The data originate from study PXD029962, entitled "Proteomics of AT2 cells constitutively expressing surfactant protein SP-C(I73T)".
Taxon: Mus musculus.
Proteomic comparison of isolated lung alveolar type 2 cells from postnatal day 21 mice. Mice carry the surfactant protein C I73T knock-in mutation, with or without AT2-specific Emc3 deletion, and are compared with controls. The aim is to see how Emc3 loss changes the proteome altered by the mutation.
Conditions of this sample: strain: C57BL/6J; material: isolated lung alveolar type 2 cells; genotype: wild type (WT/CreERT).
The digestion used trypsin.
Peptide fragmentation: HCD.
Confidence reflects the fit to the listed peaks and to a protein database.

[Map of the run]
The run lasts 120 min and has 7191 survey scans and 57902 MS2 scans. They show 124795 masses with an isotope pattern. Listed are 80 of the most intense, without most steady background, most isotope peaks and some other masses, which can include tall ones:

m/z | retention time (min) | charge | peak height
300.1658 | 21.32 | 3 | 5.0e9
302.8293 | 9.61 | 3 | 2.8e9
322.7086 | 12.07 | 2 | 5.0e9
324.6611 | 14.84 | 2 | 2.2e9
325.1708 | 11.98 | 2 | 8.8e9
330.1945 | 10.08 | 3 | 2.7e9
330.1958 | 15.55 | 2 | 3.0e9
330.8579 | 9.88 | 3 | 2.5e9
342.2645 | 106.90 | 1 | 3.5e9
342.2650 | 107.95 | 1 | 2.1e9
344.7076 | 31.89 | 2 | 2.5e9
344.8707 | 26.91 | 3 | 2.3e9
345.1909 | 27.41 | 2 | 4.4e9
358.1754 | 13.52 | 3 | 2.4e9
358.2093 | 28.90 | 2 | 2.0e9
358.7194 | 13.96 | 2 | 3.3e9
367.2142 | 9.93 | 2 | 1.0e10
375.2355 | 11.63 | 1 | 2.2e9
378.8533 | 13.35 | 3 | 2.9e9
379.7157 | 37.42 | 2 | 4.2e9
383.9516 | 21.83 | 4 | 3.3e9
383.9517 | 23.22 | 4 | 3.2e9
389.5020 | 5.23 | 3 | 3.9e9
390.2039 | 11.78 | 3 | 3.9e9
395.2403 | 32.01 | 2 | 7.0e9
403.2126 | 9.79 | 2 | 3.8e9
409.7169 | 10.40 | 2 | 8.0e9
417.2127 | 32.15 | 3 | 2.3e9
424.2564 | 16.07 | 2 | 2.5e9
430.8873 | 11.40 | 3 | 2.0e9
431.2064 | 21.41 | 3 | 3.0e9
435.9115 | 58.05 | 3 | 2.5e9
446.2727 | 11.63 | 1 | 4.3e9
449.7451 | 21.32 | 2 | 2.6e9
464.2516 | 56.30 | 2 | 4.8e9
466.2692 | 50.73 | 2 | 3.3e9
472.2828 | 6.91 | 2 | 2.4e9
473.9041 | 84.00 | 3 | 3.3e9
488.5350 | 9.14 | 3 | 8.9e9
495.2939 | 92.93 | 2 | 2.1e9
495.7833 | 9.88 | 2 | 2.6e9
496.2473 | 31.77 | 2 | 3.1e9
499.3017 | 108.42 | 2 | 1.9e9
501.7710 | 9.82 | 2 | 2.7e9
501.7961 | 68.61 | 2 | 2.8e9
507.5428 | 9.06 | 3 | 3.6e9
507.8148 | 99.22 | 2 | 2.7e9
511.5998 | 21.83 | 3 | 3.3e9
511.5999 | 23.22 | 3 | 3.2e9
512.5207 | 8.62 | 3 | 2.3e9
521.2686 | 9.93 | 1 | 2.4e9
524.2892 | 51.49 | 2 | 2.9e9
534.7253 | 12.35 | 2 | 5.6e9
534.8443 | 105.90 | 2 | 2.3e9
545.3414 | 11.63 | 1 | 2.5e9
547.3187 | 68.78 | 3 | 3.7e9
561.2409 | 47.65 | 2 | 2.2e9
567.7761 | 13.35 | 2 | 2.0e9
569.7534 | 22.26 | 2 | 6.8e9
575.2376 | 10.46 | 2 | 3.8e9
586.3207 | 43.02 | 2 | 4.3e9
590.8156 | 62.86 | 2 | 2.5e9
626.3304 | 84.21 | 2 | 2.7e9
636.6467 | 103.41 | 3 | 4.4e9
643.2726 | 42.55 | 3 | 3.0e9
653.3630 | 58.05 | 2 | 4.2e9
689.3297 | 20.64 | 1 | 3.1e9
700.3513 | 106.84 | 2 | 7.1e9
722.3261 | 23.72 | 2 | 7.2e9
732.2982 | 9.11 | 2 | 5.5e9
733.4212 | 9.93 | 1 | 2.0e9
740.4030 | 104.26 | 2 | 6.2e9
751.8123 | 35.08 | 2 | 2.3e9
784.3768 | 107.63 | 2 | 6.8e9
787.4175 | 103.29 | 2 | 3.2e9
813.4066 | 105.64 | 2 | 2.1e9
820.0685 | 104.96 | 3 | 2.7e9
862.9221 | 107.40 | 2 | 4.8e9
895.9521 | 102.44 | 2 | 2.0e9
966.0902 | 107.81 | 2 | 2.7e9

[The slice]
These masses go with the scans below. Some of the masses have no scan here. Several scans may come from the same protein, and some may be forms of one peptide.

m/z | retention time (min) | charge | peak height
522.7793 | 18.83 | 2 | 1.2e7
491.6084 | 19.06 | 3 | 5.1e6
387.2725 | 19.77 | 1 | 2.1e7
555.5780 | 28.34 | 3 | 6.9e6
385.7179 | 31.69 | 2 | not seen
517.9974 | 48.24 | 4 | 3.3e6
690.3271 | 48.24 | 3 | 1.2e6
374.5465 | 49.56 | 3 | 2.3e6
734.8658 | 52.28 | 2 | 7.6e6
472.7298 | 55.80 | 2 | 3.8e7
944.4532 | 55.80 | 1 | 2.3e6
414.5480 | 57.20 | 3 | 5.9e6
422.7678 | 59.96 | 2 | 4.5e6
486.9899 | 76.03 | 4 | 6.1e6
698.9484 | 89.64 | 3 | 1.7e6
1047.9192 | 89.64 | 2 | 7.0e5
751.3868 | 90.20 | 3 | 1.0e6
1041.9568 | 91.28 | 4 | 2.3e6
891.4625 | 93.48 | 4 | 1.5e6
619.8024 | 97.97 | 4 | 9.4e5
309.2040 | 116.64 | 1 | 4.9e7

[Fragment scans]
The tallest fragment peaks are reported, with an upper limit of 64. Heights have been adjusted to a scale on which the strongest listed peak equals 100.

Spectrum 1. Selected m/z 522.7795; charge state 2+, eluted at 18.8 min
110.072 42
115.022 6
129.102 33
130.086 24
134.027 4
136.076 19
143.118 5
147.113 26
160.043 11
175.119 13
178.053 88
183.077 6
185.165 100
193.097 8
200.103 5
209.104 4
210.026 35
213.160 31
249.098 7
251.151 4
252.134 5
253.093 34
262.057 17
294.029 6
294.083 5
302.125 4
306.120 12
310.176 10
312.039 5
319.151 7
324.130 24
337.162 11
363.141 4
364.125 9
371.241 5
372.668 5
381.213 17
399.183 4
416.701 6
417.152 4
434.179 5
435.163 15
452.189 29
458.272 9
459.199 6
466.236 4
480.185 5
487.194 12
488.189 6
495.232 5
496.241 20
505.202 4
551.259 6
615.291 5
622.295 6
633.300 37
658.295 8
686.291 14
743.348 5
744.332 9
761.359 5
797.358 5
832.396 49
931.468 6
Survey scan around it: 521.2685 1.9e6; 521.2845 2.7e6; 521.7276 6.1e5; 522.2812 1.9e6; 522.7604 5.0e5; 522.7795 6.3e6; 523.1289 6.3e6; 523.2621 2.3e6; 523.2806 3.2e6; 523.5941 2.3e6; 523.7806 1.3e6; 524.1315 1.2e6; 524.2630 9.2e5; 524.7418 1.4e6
Likeliest peptide: LVAQHDAYK
Match probability: 99%
Annotated peaks: immonium H = 110.07, y1-H2O+ = 129.10, y1-NH3+ = 130.09, immonium Y = 136.08, y1+ = 147.11, a2+ = 185.17, internal AQ = 200.10, b2+ = 213.16, internal HD = 253.09, y2+ = 310.18, internal HDA = 324.13, internal AQH = 337.16, y6-NH3++ = 372.67, y3+ = 381.21, y7++ = 416.70, internal AQHD = 452.19, y8++ = 466.24, internal HDAY = 487.19, y4+ = 496.24, y5-H2O+ = 615.29, y5+ = 633.30, y6-H2O+ = 743.35, y6-NH3+ = 744.33, y6+ = 761.36, y7+ = 832.40, y8+ = 931.47

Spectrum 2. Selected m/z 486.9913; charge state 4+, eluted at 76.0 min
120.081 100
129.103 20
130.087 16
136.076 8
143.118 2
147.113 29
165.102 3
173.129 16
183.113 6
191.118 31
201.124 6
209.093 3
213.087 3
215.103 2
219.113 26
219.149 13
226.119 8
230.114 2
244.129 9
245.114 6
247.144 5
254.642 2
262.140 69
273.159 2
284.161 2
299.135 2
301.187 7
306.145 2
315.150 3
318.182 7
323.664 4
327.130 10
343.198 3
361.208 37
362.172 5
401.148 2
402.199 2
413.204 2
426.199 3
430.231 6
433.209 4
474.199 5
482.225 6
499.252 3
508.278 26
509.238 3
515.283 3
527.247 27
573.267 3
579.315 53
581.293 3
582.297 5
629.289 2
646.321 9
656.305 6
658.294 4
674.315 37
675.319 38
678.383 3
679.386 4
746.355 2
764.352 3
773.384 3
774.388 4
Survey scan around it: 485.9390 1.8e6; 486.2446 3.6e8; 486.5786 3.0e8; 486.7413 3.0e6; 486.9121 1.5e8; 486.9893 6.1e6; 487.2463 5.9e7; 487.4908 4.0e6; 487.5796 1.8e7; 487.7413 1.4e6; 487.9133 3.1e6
Likeliest peptide: KGTDIMYTGTLDC(cam)WRK
Match probability: 90%
Annotated peaks: y1-H2O+ = 129.10, y1-NH3+ = 130.09, immonium Y = 136.08, y1+ = 147.11, b6-NH3++ = 315.15, b6++ = 323.66, b4+ = 402.20, b5+ = 515.28, b11-H2O++ = 582.30, b6+ = 646.32, y5+ = 764.35

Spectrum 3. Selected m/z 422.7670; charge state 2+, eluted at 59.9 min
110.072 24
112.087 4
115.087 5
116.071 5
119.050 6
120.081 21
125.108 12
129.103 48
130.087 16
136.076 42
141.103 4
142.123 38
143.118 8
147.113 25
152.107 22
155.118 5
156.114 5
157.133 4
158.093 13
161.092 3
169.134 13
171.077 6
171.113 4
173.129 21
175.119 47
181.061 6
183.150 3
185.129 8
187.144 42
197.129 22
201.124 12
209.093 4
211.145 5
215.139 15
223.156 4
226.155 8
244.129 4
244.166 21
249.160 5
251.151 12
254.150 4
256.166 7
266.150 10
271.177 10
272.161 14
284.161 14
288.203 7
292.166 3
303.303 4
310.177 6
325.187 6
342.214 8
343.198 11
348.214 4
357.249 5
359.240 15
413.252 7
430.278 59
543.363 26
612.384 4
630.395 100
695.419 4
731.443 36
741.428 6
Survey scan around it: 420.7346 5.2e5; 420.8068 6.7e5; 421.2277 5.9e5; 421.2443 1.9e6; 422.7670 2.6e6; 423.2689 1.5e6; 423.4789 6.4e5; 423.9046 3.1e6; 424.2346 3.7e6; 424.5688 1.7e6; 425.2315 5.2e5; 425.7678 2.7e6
Likeliest peptide: LTSLAALR
Match probability: 99%
Annotated peaks: immonium R-NH3 = 112.09, internal LA-CO = 157.13, y1-NH3+ = 158.09, internal SL-CO = 173.13, y1+ = 175.12, internal LA = 185.13, a2+ = 187.14, b2-H2O+ = 197.13, internal SL = 201.12, b2+ = 215.14, internal SLA-H2O = 254.15, internal LAA = 256.17, y2-NH3+ = 271.18, internal SLA = 272.16, b3-H2O+ = 284.16, y2+ = 288.20, y3-NH3+ = 342.21, internal SLAA = 343.20, y3+ = 359.24, y4-NH3+ = 413.25, y4+ = 430.28, y5+ = 543.36, y6-H2O+ = 612.38, y6+ = 630.40, y7+ = 731.44

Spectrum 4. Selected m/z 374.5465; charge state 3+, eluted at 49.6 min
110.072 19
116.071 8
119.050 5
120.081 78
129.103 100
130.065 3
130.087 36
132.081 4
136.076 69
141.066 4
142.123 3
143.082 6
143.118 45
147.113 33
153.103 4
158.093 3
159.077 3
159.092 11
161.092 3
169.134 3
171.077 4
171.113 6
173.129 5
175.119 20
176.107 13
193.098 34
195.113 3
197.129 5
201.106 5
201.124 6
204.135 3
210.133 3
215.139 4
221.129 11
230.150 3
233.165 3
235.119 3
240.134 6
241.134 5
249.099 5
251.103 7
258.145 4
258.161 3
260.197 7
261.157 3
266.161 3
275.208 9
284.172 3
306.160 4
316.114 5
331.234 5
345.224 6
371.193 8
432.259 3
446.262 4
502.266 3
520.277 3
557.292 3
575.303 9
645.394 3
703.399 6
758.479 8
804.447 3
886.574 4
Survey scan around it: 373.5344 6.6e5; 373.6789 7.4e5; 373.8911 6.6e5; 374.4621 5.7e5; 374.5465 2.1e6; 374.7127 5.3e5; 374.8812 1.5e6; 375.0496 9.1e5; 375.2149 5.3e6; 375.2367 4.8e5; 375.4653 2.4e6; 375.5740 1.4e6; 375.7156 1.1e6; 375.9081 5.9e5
Likeliest peptide: GIFTKEDALK
Match probability: 99%
Annotated peaks: immonium F = 120.08, y1-H2O+ = 129.10, y1-NH3+ = 130.09, a2+ = 143.12, y1+ = 147.11, b2-H2O+ = 153.10, b2+ = 171.11, y2+ = 260.20, internal EDA = 316.11, y3+ = 331.23, y4+ = 446.26, y5-H2O+ = 557.29, y5+ = 575.30, y6+ = 703.40, y7+ = 804.45

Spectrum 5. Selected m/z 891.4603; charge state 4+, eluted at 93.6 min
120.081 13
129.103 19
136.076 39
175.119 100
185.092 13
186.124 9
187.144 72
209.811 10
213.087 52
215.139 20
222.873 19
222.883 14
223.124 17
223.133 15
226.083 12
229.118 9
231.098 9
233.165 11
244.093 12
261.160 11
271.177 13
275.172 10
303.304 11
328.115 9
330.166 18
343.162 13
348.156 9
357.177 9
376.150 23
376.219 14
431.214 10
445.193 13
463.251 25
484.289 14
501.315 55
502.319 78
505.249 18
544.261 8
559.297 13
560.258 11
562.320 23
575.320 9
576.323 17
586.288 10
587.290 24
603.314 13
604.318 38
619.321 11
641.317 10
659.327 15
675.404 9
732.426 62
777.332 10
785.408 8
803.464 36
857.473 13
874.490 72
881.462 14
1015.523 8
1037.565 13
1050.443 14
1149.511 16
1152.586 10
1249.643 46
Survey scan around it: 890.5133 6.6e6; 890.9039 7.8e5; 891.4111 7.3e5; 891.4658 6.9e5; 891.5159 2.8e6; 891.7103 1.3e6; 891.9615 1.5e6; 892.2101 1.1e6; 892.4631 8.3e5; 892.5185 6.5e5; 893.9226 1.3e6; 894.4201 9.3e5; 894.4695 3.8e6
Likeliest peptide: TLDTEVVEKPTKEETVVENATPDYAAGLVSTQK
Match probability: 99%
Annotated peaks: y1-H2O+ = 129.10, immonium Y = 136.08, internal PD-CO = 185.09, a2+ = 187.14, internal PD = 213.09, b2+ = 215.14, y4-H2O++ = 223.12, internal EN-H2O = 226.08, internal LD = 229.12, internal TE = 231.10, internal EN = 244.09, y2+ = 275.17, b3+ = 330.17, internal VEN = 343.16, internal PDY = 376.15, y3+ = 376.22, b4+ = 431.21, internal DTEV = 445.19, y4+ = 463.25, b5+ = 560.26, y5+ = 562.32, b6-H2O+ = 641.32, b6+ = 659.33, y6+ = 675.40, y7+ = 732.43, y8+ = 803.46, y9-NH3+ = 857.47, b9+ = 1015.52, y10+ = 1037.57, y11+ = 1152.59, y12+ = 1249.64

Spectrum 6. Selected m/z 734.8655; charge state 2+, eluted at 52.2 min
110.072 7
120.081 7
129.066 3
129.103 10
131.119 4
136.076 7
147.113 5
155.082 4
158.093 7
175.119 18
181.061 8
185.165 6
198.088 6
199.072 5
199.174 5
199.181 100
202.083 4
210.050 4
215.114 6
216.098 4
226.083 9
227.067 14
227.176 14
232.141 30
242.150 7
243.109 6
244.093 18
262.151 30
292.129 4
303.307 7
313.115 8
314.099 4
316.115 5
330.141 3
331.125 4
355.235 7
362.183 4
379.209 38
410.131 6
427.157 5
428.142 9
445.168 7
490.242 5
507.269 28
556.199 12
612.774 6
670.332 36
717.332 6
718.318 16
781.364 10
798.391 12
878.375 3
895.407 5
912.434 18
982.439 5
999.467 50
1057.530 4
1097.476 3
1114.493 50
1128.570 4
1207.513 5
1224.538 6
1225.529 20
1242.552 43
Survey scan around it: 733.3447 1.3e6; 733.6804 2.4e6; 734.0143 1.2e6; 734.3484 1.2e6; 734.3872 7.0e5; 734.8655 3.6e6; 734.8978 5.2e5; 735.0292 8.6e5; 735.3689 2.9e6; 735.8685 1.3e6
Likeliest peptide: LIQDSNQYQFGR
Match probability: 99%
Annotated peaks: immonium F = 120.08, immonium Y = 136.08, y1-NH3+ = 158.09, y1+ = 175.12, a2+ = 199.18, internal SN = 202.08, y2-NH3+ = 215.11, internal QD-CO = 216.10, b2+ = 227.18, y2+ = 232.14, internal IQ = 242.15, internal NQ = 243.11, internal QD = 244.09, internal QY = 292.13, internal QDS-H2O = 313.12, internal SNQ = 330.14, internal QDS = 331.13, b3+ = 355.24, y3-NH3+ = 362.18, y3+ = 379.21, internal QDSN = 445.17, y4-NH3+ = 490.24, y4+ = 507.27, y10-H2O++ = 612.77, y5+ = 670.33, y6-NH3+ = 781.36, y6+ = 798.39, y7-NH3+ = 895.41, y7+ = 912.43, y8-NH3+ = 982.44, y8+ = 999.47, y9-NH3+ = 1097.48, y9+ = 1114.49, y10-H2O+ = 1224.54, y10-NH3+ = 1225.53, y10+ = 1242.55

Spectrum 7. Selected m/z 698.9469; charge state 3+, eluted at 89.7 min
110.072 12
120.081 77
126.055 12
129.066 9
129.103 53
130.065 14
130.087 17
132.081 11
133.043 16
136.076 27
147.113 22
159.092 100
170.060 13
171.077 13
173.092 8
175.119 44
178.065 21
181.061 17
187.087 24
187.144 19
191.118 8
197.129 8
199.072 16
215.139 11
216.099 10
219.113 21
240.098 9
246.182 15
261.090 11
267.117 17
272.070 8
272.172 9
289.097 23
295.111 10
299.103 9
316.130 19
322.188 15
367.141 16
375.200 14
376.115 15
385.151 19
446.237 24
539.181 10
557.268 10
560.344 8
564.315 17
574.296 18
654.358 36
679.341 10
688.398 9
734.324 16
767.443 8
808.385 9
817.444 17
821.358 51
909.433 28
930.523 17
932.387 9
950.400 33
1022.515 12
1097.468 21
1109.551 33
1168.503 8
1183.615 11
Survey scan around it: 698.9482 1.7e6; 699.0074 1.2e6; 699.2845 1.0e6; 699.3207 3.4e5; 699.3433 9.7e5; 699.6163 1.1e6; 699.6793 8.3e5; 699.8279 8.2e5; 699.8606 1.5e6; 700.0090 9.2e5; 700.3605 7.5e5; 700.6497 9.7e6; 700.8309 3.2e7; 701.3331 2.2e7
Likeliest peptide: YMEDMEQAFESC(cam)QAAER
Match probability: 99%
Annotated peaks: immonium F = 120.08, immonium C(cam) = 133.04, immonium Y = 136.08, y1+ = 175.12, a2+ = 267.12, b2+ = 295.11, y3+ = 375.20, internal MED = 376.12, y4+ = 446.24, b4+ = 539.18, y5-NH3+ = 557.27, y5+ = 574.30, y6+ = 734.32, y7+ = 821.36, y8-H2O+ = 932.39, y8+ = 950.40, y9+ = 1097.47, y10+ = 1168.50
Likely co-fragmented peptide: C(cam)QSLTEDLEFR (2+), giving b2+ = 289.10, y2+ = 322.19, y4+ = 564.32, y5+ = 679.34, y6+ = 808.39, y7+ = 909.43, y8+ = 1022.52, y9+ = 1109.55

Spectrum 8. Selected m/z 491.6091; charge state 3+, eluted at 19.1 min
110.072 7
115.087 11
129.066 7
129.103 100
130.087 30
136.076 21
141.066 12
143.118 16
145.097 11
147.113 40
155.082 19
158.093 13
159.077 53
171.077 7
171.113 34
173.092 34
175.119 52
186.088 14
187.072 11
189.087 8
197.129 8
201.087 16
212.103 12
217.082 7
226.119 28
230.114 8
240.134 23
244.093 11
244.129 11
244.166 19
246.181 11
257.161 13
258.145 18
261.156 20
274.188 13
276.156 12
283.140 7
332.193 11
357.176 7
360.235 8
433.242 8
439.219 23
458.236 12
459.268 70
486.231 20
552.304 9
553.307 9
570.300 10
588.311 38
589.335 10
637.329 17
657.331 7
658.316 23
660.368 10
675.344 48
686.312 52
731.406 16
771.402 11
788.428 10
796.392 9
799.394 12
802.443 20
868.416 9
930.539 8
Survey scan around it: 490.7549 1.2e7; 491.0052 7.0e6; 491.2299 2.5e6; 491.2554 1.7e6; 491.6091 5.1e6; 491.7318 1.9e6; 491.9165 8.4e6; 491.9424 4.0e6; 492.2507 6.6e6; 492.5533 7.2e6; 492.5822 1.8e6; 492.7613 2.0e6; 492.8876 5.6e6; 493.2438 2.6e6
Likeliest peptide: LGATAEKAAAVGTANK
Match probability: 99%
Annotated peaks: y1-H2O+ = 129.10, y1-NH3+ = 130.09, a2+ = 143.12, y1+ = 147.11, b2+ = 171.11, y2-NH3+ = 244.13, y2+ = 261.16, y3+ = 332.19, y4+ = 433.24, y6+ = 589.34, y7+ = 660.37, y8+ = 731.41, y9+ = 802.44, y10+ = 930.54
Likely co-fragmented peptide: AEERAELSEGQVR (3+), giving y1+ = 175.12, b2+ = 201.09, y2+ = 274.19, y4+ = 459.27, b4+ = 486.23, y5+ = 588.31, y6+ = 675.34, b6+ = 686.31, y7+ = 788.43, b7+ = 799.39

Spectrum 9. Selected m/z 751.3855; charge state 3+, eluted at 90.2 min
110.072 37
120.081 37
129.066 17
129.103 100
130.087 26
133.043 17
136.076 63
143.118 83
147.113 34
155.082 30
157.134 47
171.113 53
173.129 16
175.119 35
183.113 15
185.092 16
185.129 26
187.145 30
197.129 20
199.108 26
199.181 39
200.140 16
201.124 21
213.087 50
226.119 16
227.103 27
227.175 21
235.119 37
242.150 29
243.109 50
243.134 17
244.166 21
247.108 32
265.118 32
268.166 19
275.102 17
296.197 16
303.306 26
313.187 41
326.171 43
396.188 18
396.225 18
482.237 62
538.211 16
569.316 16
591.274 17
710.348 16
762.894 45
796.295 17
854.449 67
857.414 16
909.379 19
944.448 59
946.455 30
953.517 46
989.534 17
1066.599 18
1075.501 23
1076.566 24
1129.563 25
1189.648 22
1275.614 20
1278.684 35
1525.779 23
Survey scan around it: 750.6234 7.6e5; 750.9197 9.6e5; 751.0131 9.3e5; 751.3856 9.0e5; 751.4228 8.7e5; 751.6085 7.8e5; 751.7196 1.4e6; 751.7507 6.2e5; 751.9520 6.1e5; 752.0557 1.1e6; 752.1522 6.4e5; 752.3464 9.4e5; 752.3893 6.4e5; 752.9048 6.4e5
Likeliest peptide: AVAGNISDPGLQK(cam)SFLDSGYR
Match probability: 40%
Competing matches: something else (60%)
Annotated peaks: immonium F = 120.08, immonium Y = 136.08, a2+ = 143.12, b2+ = 171.11, y1+ = 175.12, b3+ = 242.15, internal AGN = 243.11, internal PGL = 268.17, b5-NH3+ = 396.19, internal PGLQ = 396.23, y4+ = 482.24, y6+ = 710.35, y13++ = 762.89, y7+ = 857.41, y8+ = 944.45, y9+ = 1129.56

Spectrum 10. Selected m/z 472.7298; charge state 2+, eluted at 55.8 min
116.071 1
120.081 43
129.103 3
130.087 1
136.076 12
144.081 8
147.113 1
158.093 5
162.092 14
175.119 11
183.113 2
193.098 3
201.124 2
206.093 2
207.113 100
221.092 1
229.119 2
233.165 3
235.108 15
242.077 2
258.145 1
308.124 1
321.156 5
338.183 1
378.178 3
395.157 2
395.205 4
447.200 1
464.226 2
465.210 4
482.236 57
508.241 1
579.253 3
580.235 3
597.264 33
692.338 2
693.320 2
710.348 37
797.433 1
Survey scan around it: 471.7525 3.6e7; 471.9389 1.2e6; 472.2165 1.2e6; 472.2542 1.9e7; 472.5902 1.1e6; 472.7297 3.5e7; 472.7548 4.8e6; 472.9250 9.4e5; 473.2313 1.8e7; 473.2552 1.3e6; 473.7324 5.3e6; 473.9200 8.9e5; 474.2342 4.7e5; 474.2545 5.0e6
Likeliest peptide: SFLDSGYR
Match probability: 99%
Annotated peaks: immonium F = 120.08, immonium Y = 136.08, y1-NH3+ = 158.09, y1+ = 175.12, internal GY-CO = 193.10, internal LD-CO = 201.12, a2+ = 207.11, internal GY = 221.09, internal LD = 229.12, b2+ = 235.11, internal SGY = 308.12, y2-NH3+ = 321.16, y2+ = 338.18, y3-NH3+ = 378.18, y3+ = 395.21, y4-H2O+ = 464.23, y4-NH3+ = 465.21, y4+ = 482.24, y5-H2O+ = 579.25, y5-NH3+ = 580.24, y5+ = 597.26, y6-H2O+ = 692.34, y6-NH3+ = 693.32, y6+ = 710.35

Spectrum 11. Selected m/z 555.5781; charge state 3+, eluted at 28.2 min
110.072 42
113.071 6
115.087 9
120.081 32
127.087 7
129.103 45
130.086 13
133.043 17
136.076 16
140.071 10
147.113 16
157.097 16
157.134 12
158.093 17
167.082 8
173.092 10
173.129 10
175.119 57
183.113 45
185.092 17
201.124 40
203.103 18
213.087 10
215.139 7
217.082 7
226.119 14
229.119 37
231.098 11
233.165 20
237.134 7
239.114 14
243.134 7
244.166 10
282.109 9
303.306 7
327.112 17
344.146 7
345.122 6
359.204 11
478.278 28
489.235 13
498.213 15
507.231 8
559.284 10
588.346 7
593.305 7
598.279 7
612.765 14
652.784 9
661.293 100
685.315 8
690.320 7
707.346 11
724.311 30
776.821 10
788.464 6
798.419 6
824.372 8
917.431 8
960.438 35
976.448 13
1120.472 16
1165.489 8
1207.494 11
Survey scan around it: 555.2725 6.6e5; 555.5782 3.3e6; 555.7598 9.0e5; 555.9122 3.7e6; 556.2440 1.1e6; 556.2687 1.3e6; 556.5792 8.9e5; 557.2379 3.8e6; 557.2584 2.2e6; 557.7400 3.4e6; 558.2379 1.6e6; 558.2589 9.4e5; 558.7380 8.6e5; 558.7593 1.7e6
Likeliest peptide: LDDPSC(cam)PRPEC(cam)YR
Match probability: 99%
Annotated peaks: immonium C(cam) = 133.04, immonium Y = 136.08, y1-NH3+ = 158.09, y1+ = 175.12, a2+ = 201.12, b2+ = 229.12, internal PSC(cam)-H2O = 327.11, b3+ = 344.15, internal PSC(cam) = 345.12, y7++ = 489.24, y3+ = 498.21, internal PSC(cam)PR = 598.28, y9++ = 612.77, y10-NH3++ = 652.78, y10++ = 661.29, y5+ = 724.31, y7-NH3+ = 960.44, y8-NH3+ = 1120.47, y9-NH3+ = 1207.49

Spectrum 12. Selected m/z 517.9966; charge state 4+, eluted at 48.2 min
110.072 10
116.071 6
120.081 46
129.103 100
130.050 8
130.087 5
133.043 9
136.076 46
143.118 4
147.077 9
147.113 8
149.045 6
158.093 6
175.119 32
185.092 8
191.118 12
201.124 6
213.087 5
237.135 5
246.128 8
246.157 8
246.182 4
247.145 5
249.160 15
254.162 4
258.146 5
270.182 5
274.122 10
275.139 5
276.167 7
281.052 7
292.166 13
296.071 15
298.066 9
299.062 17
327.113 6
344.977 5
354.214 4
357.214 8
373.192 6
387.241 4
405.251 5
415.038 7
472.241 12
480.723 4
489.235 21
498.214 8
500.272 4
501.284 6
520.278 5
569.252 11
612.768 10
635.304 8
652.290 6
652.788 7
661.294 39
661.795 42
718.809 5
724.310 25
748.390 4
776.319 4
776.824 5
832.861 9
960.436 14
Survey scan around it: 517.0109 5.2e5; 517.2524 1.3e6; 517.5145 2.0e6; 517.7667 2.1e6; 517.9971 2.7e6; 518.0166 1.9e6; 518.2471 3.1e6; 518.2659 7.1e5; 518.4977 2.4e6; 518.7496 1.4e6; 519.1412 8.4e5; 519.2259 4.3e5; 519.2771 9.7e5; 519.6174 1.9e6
Compared with scan 11, the neutral mass is about 404.24 Da heavier. The peaks in common include that scan's y1+, y3+, y5+, y7++, y9++ and y10++. Shifted by that mass: that scan's b3+ to 748.39 (b6+ here).
Likeliest peptide: IYKLDDPSC(cam)PRPEC(cam)YR
Match probability: 99%
Annotated peaks: immonium C(cam) = 133.04, immonium Y = 136.08, y1-NH3+ = 158.09, y1+ = 175.12, a2+ = 249.16, internal KLD = 357.21, b3-H2O+ = 387.24, b3+ = 405.25, internal KLDD = 472.24, y7-NH3++ = 480.72, y7++ = 489.24, y3+ = 498.21, internal YKLD = 520.28, y8++ = 569.25, y9++ = 612.77, y10-H2O++ = 652.29, y10-H2O++ M+1 = 652.79, y10++ = 661.29, y10++ M+1 = 661.80, y11++ = 718.81, y5+ = 724.31, b6+ = 748.39, y12++ = 776.32, y12++ M+1 = 776.82, y13++ = 832.86, y7-NH3+ = 960.44

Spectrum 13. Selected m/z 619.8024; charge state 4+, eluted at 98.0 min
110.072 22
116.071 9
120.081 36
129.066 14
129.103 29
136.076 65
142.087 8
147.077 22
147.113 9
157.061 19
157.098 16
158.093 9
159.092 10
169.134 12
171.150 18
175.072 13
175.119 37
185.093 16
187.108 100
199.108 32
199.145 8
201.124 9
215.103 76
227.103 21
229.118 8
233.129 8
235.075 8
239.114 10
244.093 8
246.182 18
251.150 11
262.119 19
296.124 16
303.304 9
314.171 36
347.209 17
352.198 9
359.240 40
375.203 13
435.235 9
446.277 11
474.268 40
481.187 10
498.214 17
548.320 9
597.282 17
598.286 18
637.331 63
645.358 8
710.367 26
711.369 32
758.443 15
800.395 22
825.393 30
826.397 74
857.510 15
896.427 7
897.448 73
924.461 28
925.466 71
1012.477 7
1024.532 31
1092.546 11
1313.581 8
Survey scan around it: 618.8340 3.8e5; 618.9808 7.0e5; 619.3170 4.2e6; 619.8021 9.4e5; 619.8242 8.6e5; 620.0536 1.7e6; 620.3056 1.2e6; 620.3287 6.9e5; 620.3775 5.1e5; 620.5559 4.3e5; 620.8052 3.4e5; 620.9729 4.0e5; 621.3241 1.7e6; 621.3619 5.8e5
Likeliest peptide: SSSPEPVTHLKWDDPYYDIAR
Match probability: 99%
Annotated peaks: immonium H = 110.07, immonium Y = 136.08, a2+ = 147.08, b2-H2O+ = 157.06, y1-NH3+ = 158.09, immonium W = 159.09, b2+ = 175.07, y1+ = 175.12, b3-H2O+ = 244.09, internal THL = 352.20, y3+ = 359.24, internal PVTH = 435.24, y4+ = 474.27, internal PVTHL = 548.32, y5+ = 637.33, y6+ = 800.40, y7+ = 897.45, y8+ = 1012.48, y10+ = 1313.58
Likely co-fragmented peptide: DVVVDLVC(cam)YR (2+), giving b2+ = 215.10, b3+ = 314.17, y3+ = 498.21, y4+ = 597.28, y5+ = 710.37, y6+ = 825.39, y7+ = 924.46

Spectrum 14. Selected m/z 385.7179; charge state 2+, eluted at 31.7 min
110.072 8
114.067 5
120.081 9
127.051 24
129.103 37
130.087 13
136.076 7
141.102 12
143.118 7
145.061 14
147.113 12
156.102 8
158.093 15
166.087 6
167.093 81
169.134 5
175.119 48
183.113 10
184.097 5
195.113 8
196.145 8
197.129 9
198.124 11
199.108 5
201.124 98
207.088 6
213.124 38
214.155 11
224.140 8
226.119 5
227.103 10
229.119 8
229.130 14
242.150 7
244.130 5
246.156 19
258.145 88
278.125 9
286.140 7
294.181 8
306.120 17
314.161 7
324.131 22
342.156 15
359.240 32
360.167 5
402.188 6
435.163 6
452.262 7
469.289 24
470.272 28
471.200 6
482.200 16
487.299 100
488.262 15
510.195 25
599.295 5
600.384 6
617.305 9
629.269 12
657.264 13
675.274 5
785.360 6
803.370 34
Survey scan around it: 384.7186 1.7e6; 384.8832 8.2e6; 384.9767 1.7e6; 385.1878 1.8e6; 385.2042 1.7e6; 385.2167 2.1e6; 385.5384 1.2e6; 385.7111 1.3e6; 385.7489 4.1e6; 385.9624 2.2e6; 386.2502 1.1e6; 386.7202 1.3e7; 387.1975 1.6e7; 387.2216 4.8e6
Likeliest peptide: no confident match

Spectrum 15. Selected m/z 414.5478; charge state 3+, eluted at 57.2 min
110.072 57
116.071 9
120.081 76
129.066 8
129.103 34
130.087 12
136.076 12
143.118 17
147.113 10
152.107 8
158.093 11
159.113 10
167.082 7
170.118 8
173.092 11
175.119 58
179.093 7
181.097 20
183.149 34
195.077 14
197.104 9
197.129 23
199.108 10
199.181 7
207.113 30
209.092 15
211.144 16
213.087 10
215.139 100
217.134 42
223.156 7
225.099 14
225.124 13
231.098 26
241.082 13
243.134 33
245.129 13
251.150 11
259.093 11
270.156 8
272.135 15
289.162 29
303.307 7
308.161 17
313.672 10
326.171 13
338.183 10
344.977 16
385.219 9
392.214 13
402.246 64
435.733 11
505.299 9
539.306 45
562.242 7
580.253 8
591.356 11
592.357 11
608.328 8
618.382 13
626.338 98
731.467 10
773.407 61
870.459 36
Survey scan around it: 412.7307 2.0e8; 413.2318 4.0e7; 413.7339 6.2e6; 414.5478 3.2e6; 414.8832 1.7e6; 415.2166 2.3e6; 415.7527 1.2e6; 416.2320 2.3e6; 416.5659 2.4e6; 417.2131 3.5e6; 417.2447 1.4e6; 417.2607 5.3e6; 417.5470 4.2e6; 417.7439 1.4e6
Likeliest peptide: LEEPFSHLNR
Match probability: 99%
Annotated peaks: immonium H = 110.07, immonium F = 120.08, y1-NH3+ = 158.09, y1+ = 175.12, internal SH-CO = 197.10, a2+ = 215.14, internal PF-CO = 217.13, internal HL-CO = 223.16, internal SH = 225.10, b2-H2O+ = 225.12, internal EE-CO = 231.10, internal EE-H2O = 241.08, b2+ = 243.13, internal PF = 245.13, internal HL = 251.15, internal EE = 259.09, y4++ = 270.16, y2-NH3+ = 272.14, y2+ = 289.16, y5++ = 313.67, internal SHL = 338.18, y3-NH3+ = 385.22, y3+ = 402.25, y7++ = 435.73, y4+ = 539.31, y5-H2O+ = 608.33, y5+ = 626.34, y6+ = 773.41, y7+ = 870.46

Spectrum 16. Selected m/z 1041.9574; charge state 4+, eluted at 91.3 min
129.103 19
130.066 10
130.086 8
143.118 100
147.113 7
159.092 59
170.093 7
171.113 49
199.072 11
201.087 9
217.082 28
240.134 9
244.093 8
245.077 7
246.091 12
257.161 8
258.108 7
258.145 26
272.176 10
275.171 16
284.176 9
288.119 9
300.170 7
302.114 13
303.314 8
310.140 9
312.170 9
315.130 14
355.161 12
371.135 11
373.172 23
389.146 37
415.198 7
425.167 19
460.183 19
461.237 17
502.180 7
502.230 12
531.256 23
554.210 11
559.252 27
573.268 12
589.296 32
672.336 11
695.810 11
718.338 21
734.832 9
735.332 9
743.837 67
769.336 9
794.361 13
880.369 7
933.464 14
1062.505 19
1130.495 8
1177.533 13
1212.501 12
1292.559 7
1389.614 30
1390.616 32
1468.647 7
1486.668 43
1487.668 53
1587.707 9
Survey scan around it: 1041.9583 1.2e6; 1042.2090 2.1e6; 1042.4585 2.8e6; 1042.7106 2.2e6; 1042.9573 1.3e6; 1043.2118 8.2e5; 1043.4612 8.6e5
Likeliest peptide: AVSDWIDEQEKGNSELSEAENMDTPPDDESKEGAGEQK
Match probability: 90%
Annotated peaks: y1-H2O+ = 129.10, y1-NH3+ = 130.09, a2+ = 143.12, y1+ = 147.11, immonium W = 159.09, b2+ = 171.11, internal SE-H2O = 199.07, internal EA = 201.09, internal SE = 217.08, b3-H2O+ = 240.13, internal EN = 244.09, internal DE = 245.08, internal NM = 246.09, y2-H2O+ = 257.16, internal EQ = 258.11, b3+ = 258.15, internal WI-CO = 272.18, y2+ = 275.17, internal SEA = 288.12, internal WI = 300.17, internal DW = 302.11, internal PPD = 310.14, internal AEN = 315.13, b4-H2O+ = 355.16, internal SDW-H2O = 371.14, b4+ = 373.17, internal SDW = 389.15, internal DWI = 415.20, internal PPDD = 425.17, y4+ = 461.24, internal DEQE = 502.18, internal SDWI = 502.23, a5+ = 531.26, internal PPDDE = 554.21, b5+ = 559.25, y6+ = 589.30, b6+ = 672.34, y7+ = 718.34, y14-H2O++ = 734.83, y14-H2O++ M+1 = 735.33, y14++ = 743.84, y15++ = 794.36, y9+ = 933.46, y10+ = 1062.51, y11+ = 1177.53, y12+ = 1292.56, y13+ = 1389.61, y13+ M+1 = 1390.62, y14-H2O+ = 1468.65, y14+ = 1486.67, y14+ M+1 = 1487.67, y15+ = 1587.71

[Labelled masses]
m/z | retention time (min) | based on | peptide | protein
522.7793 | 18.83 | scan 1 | LVAQHDAYK | Etfa
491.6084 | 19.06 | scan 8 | LGATAEKAAAVGTANK | Vcl
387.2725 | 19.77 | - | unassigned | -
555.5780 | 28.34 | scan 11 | LDDPSC(cam)PRPEC(cam)YR | Eif2s3x
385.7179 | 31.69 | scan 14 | unassigned | -
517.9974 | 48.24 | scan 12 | IYKLDDPSC(cam)PRPEC(cam)YR | Eif2s3x
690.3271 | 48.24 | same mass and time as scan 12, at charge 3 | IYKLDDPSC(cam)PRPEC(cam)YR | Eif2s3x
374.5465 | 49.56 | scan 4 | GIFTKEDALK | Pdhx
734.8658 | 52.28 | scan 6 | LIQDSNQYQFGR | Myo5c
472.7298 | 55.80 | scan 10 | SFLDSGYR | Vcl
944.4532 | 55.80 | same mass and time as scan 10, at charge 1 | SFLDSGYR | Vcl
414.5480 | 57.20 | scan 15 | LEEPFSHLNR | Myo5c
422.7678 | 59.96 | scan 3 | LTSLAALR | Myo5c
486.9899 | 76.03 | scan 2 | KGTDIMYTGTLDC(cam)WRK | Slc25a5
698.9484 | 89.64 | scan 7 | YMEDMEQAFESC(cam)QAAER | Pacsin3
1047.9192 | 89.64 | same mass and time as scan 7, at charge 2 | YMEDMEQAFESC(cam)QAAER | Pacsin3
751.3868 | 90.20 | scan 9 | AVAGNISDPGLQK(cam)SFLDSGYR (only a guess) | Vcl, if the peptide is right
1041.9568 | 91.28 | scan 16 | AVSDWIDEQEKGNSELSEAENMDTPPDDESKEGAGEQK | Ilf3
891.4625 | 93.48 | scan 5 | TLDTEVVEKPTKEETVVENATPDYAAGLVSTQK | Nelfa
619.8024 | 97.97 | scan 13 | SSSPEPVTHLKWDDPYYDIAR | Arhgap1
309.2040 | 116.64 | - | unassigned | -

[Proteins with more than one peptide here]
- Scans 3, 6 and 15: 3 peptides of Unconventional myosin-Va (Myo5c, E9Q1F5). These scans cover residues 724-735, 912-919 and 1243-1252 of its 1742 residues.
- Scans 8 and 10: 2 peptides of Vinculin (Vcl, Q64727). These scans cover residues 640-655 and 816-823 of its 1066 residues. Scan 9 may belong here too.
- Scans 11 and 12: 2 peptides of Eukaryotic translation initiation factor 2 subunit 3, X-linked (Eif2s3x, Q9Z0N1). These scans cover residues 88-103 of its 472 residues.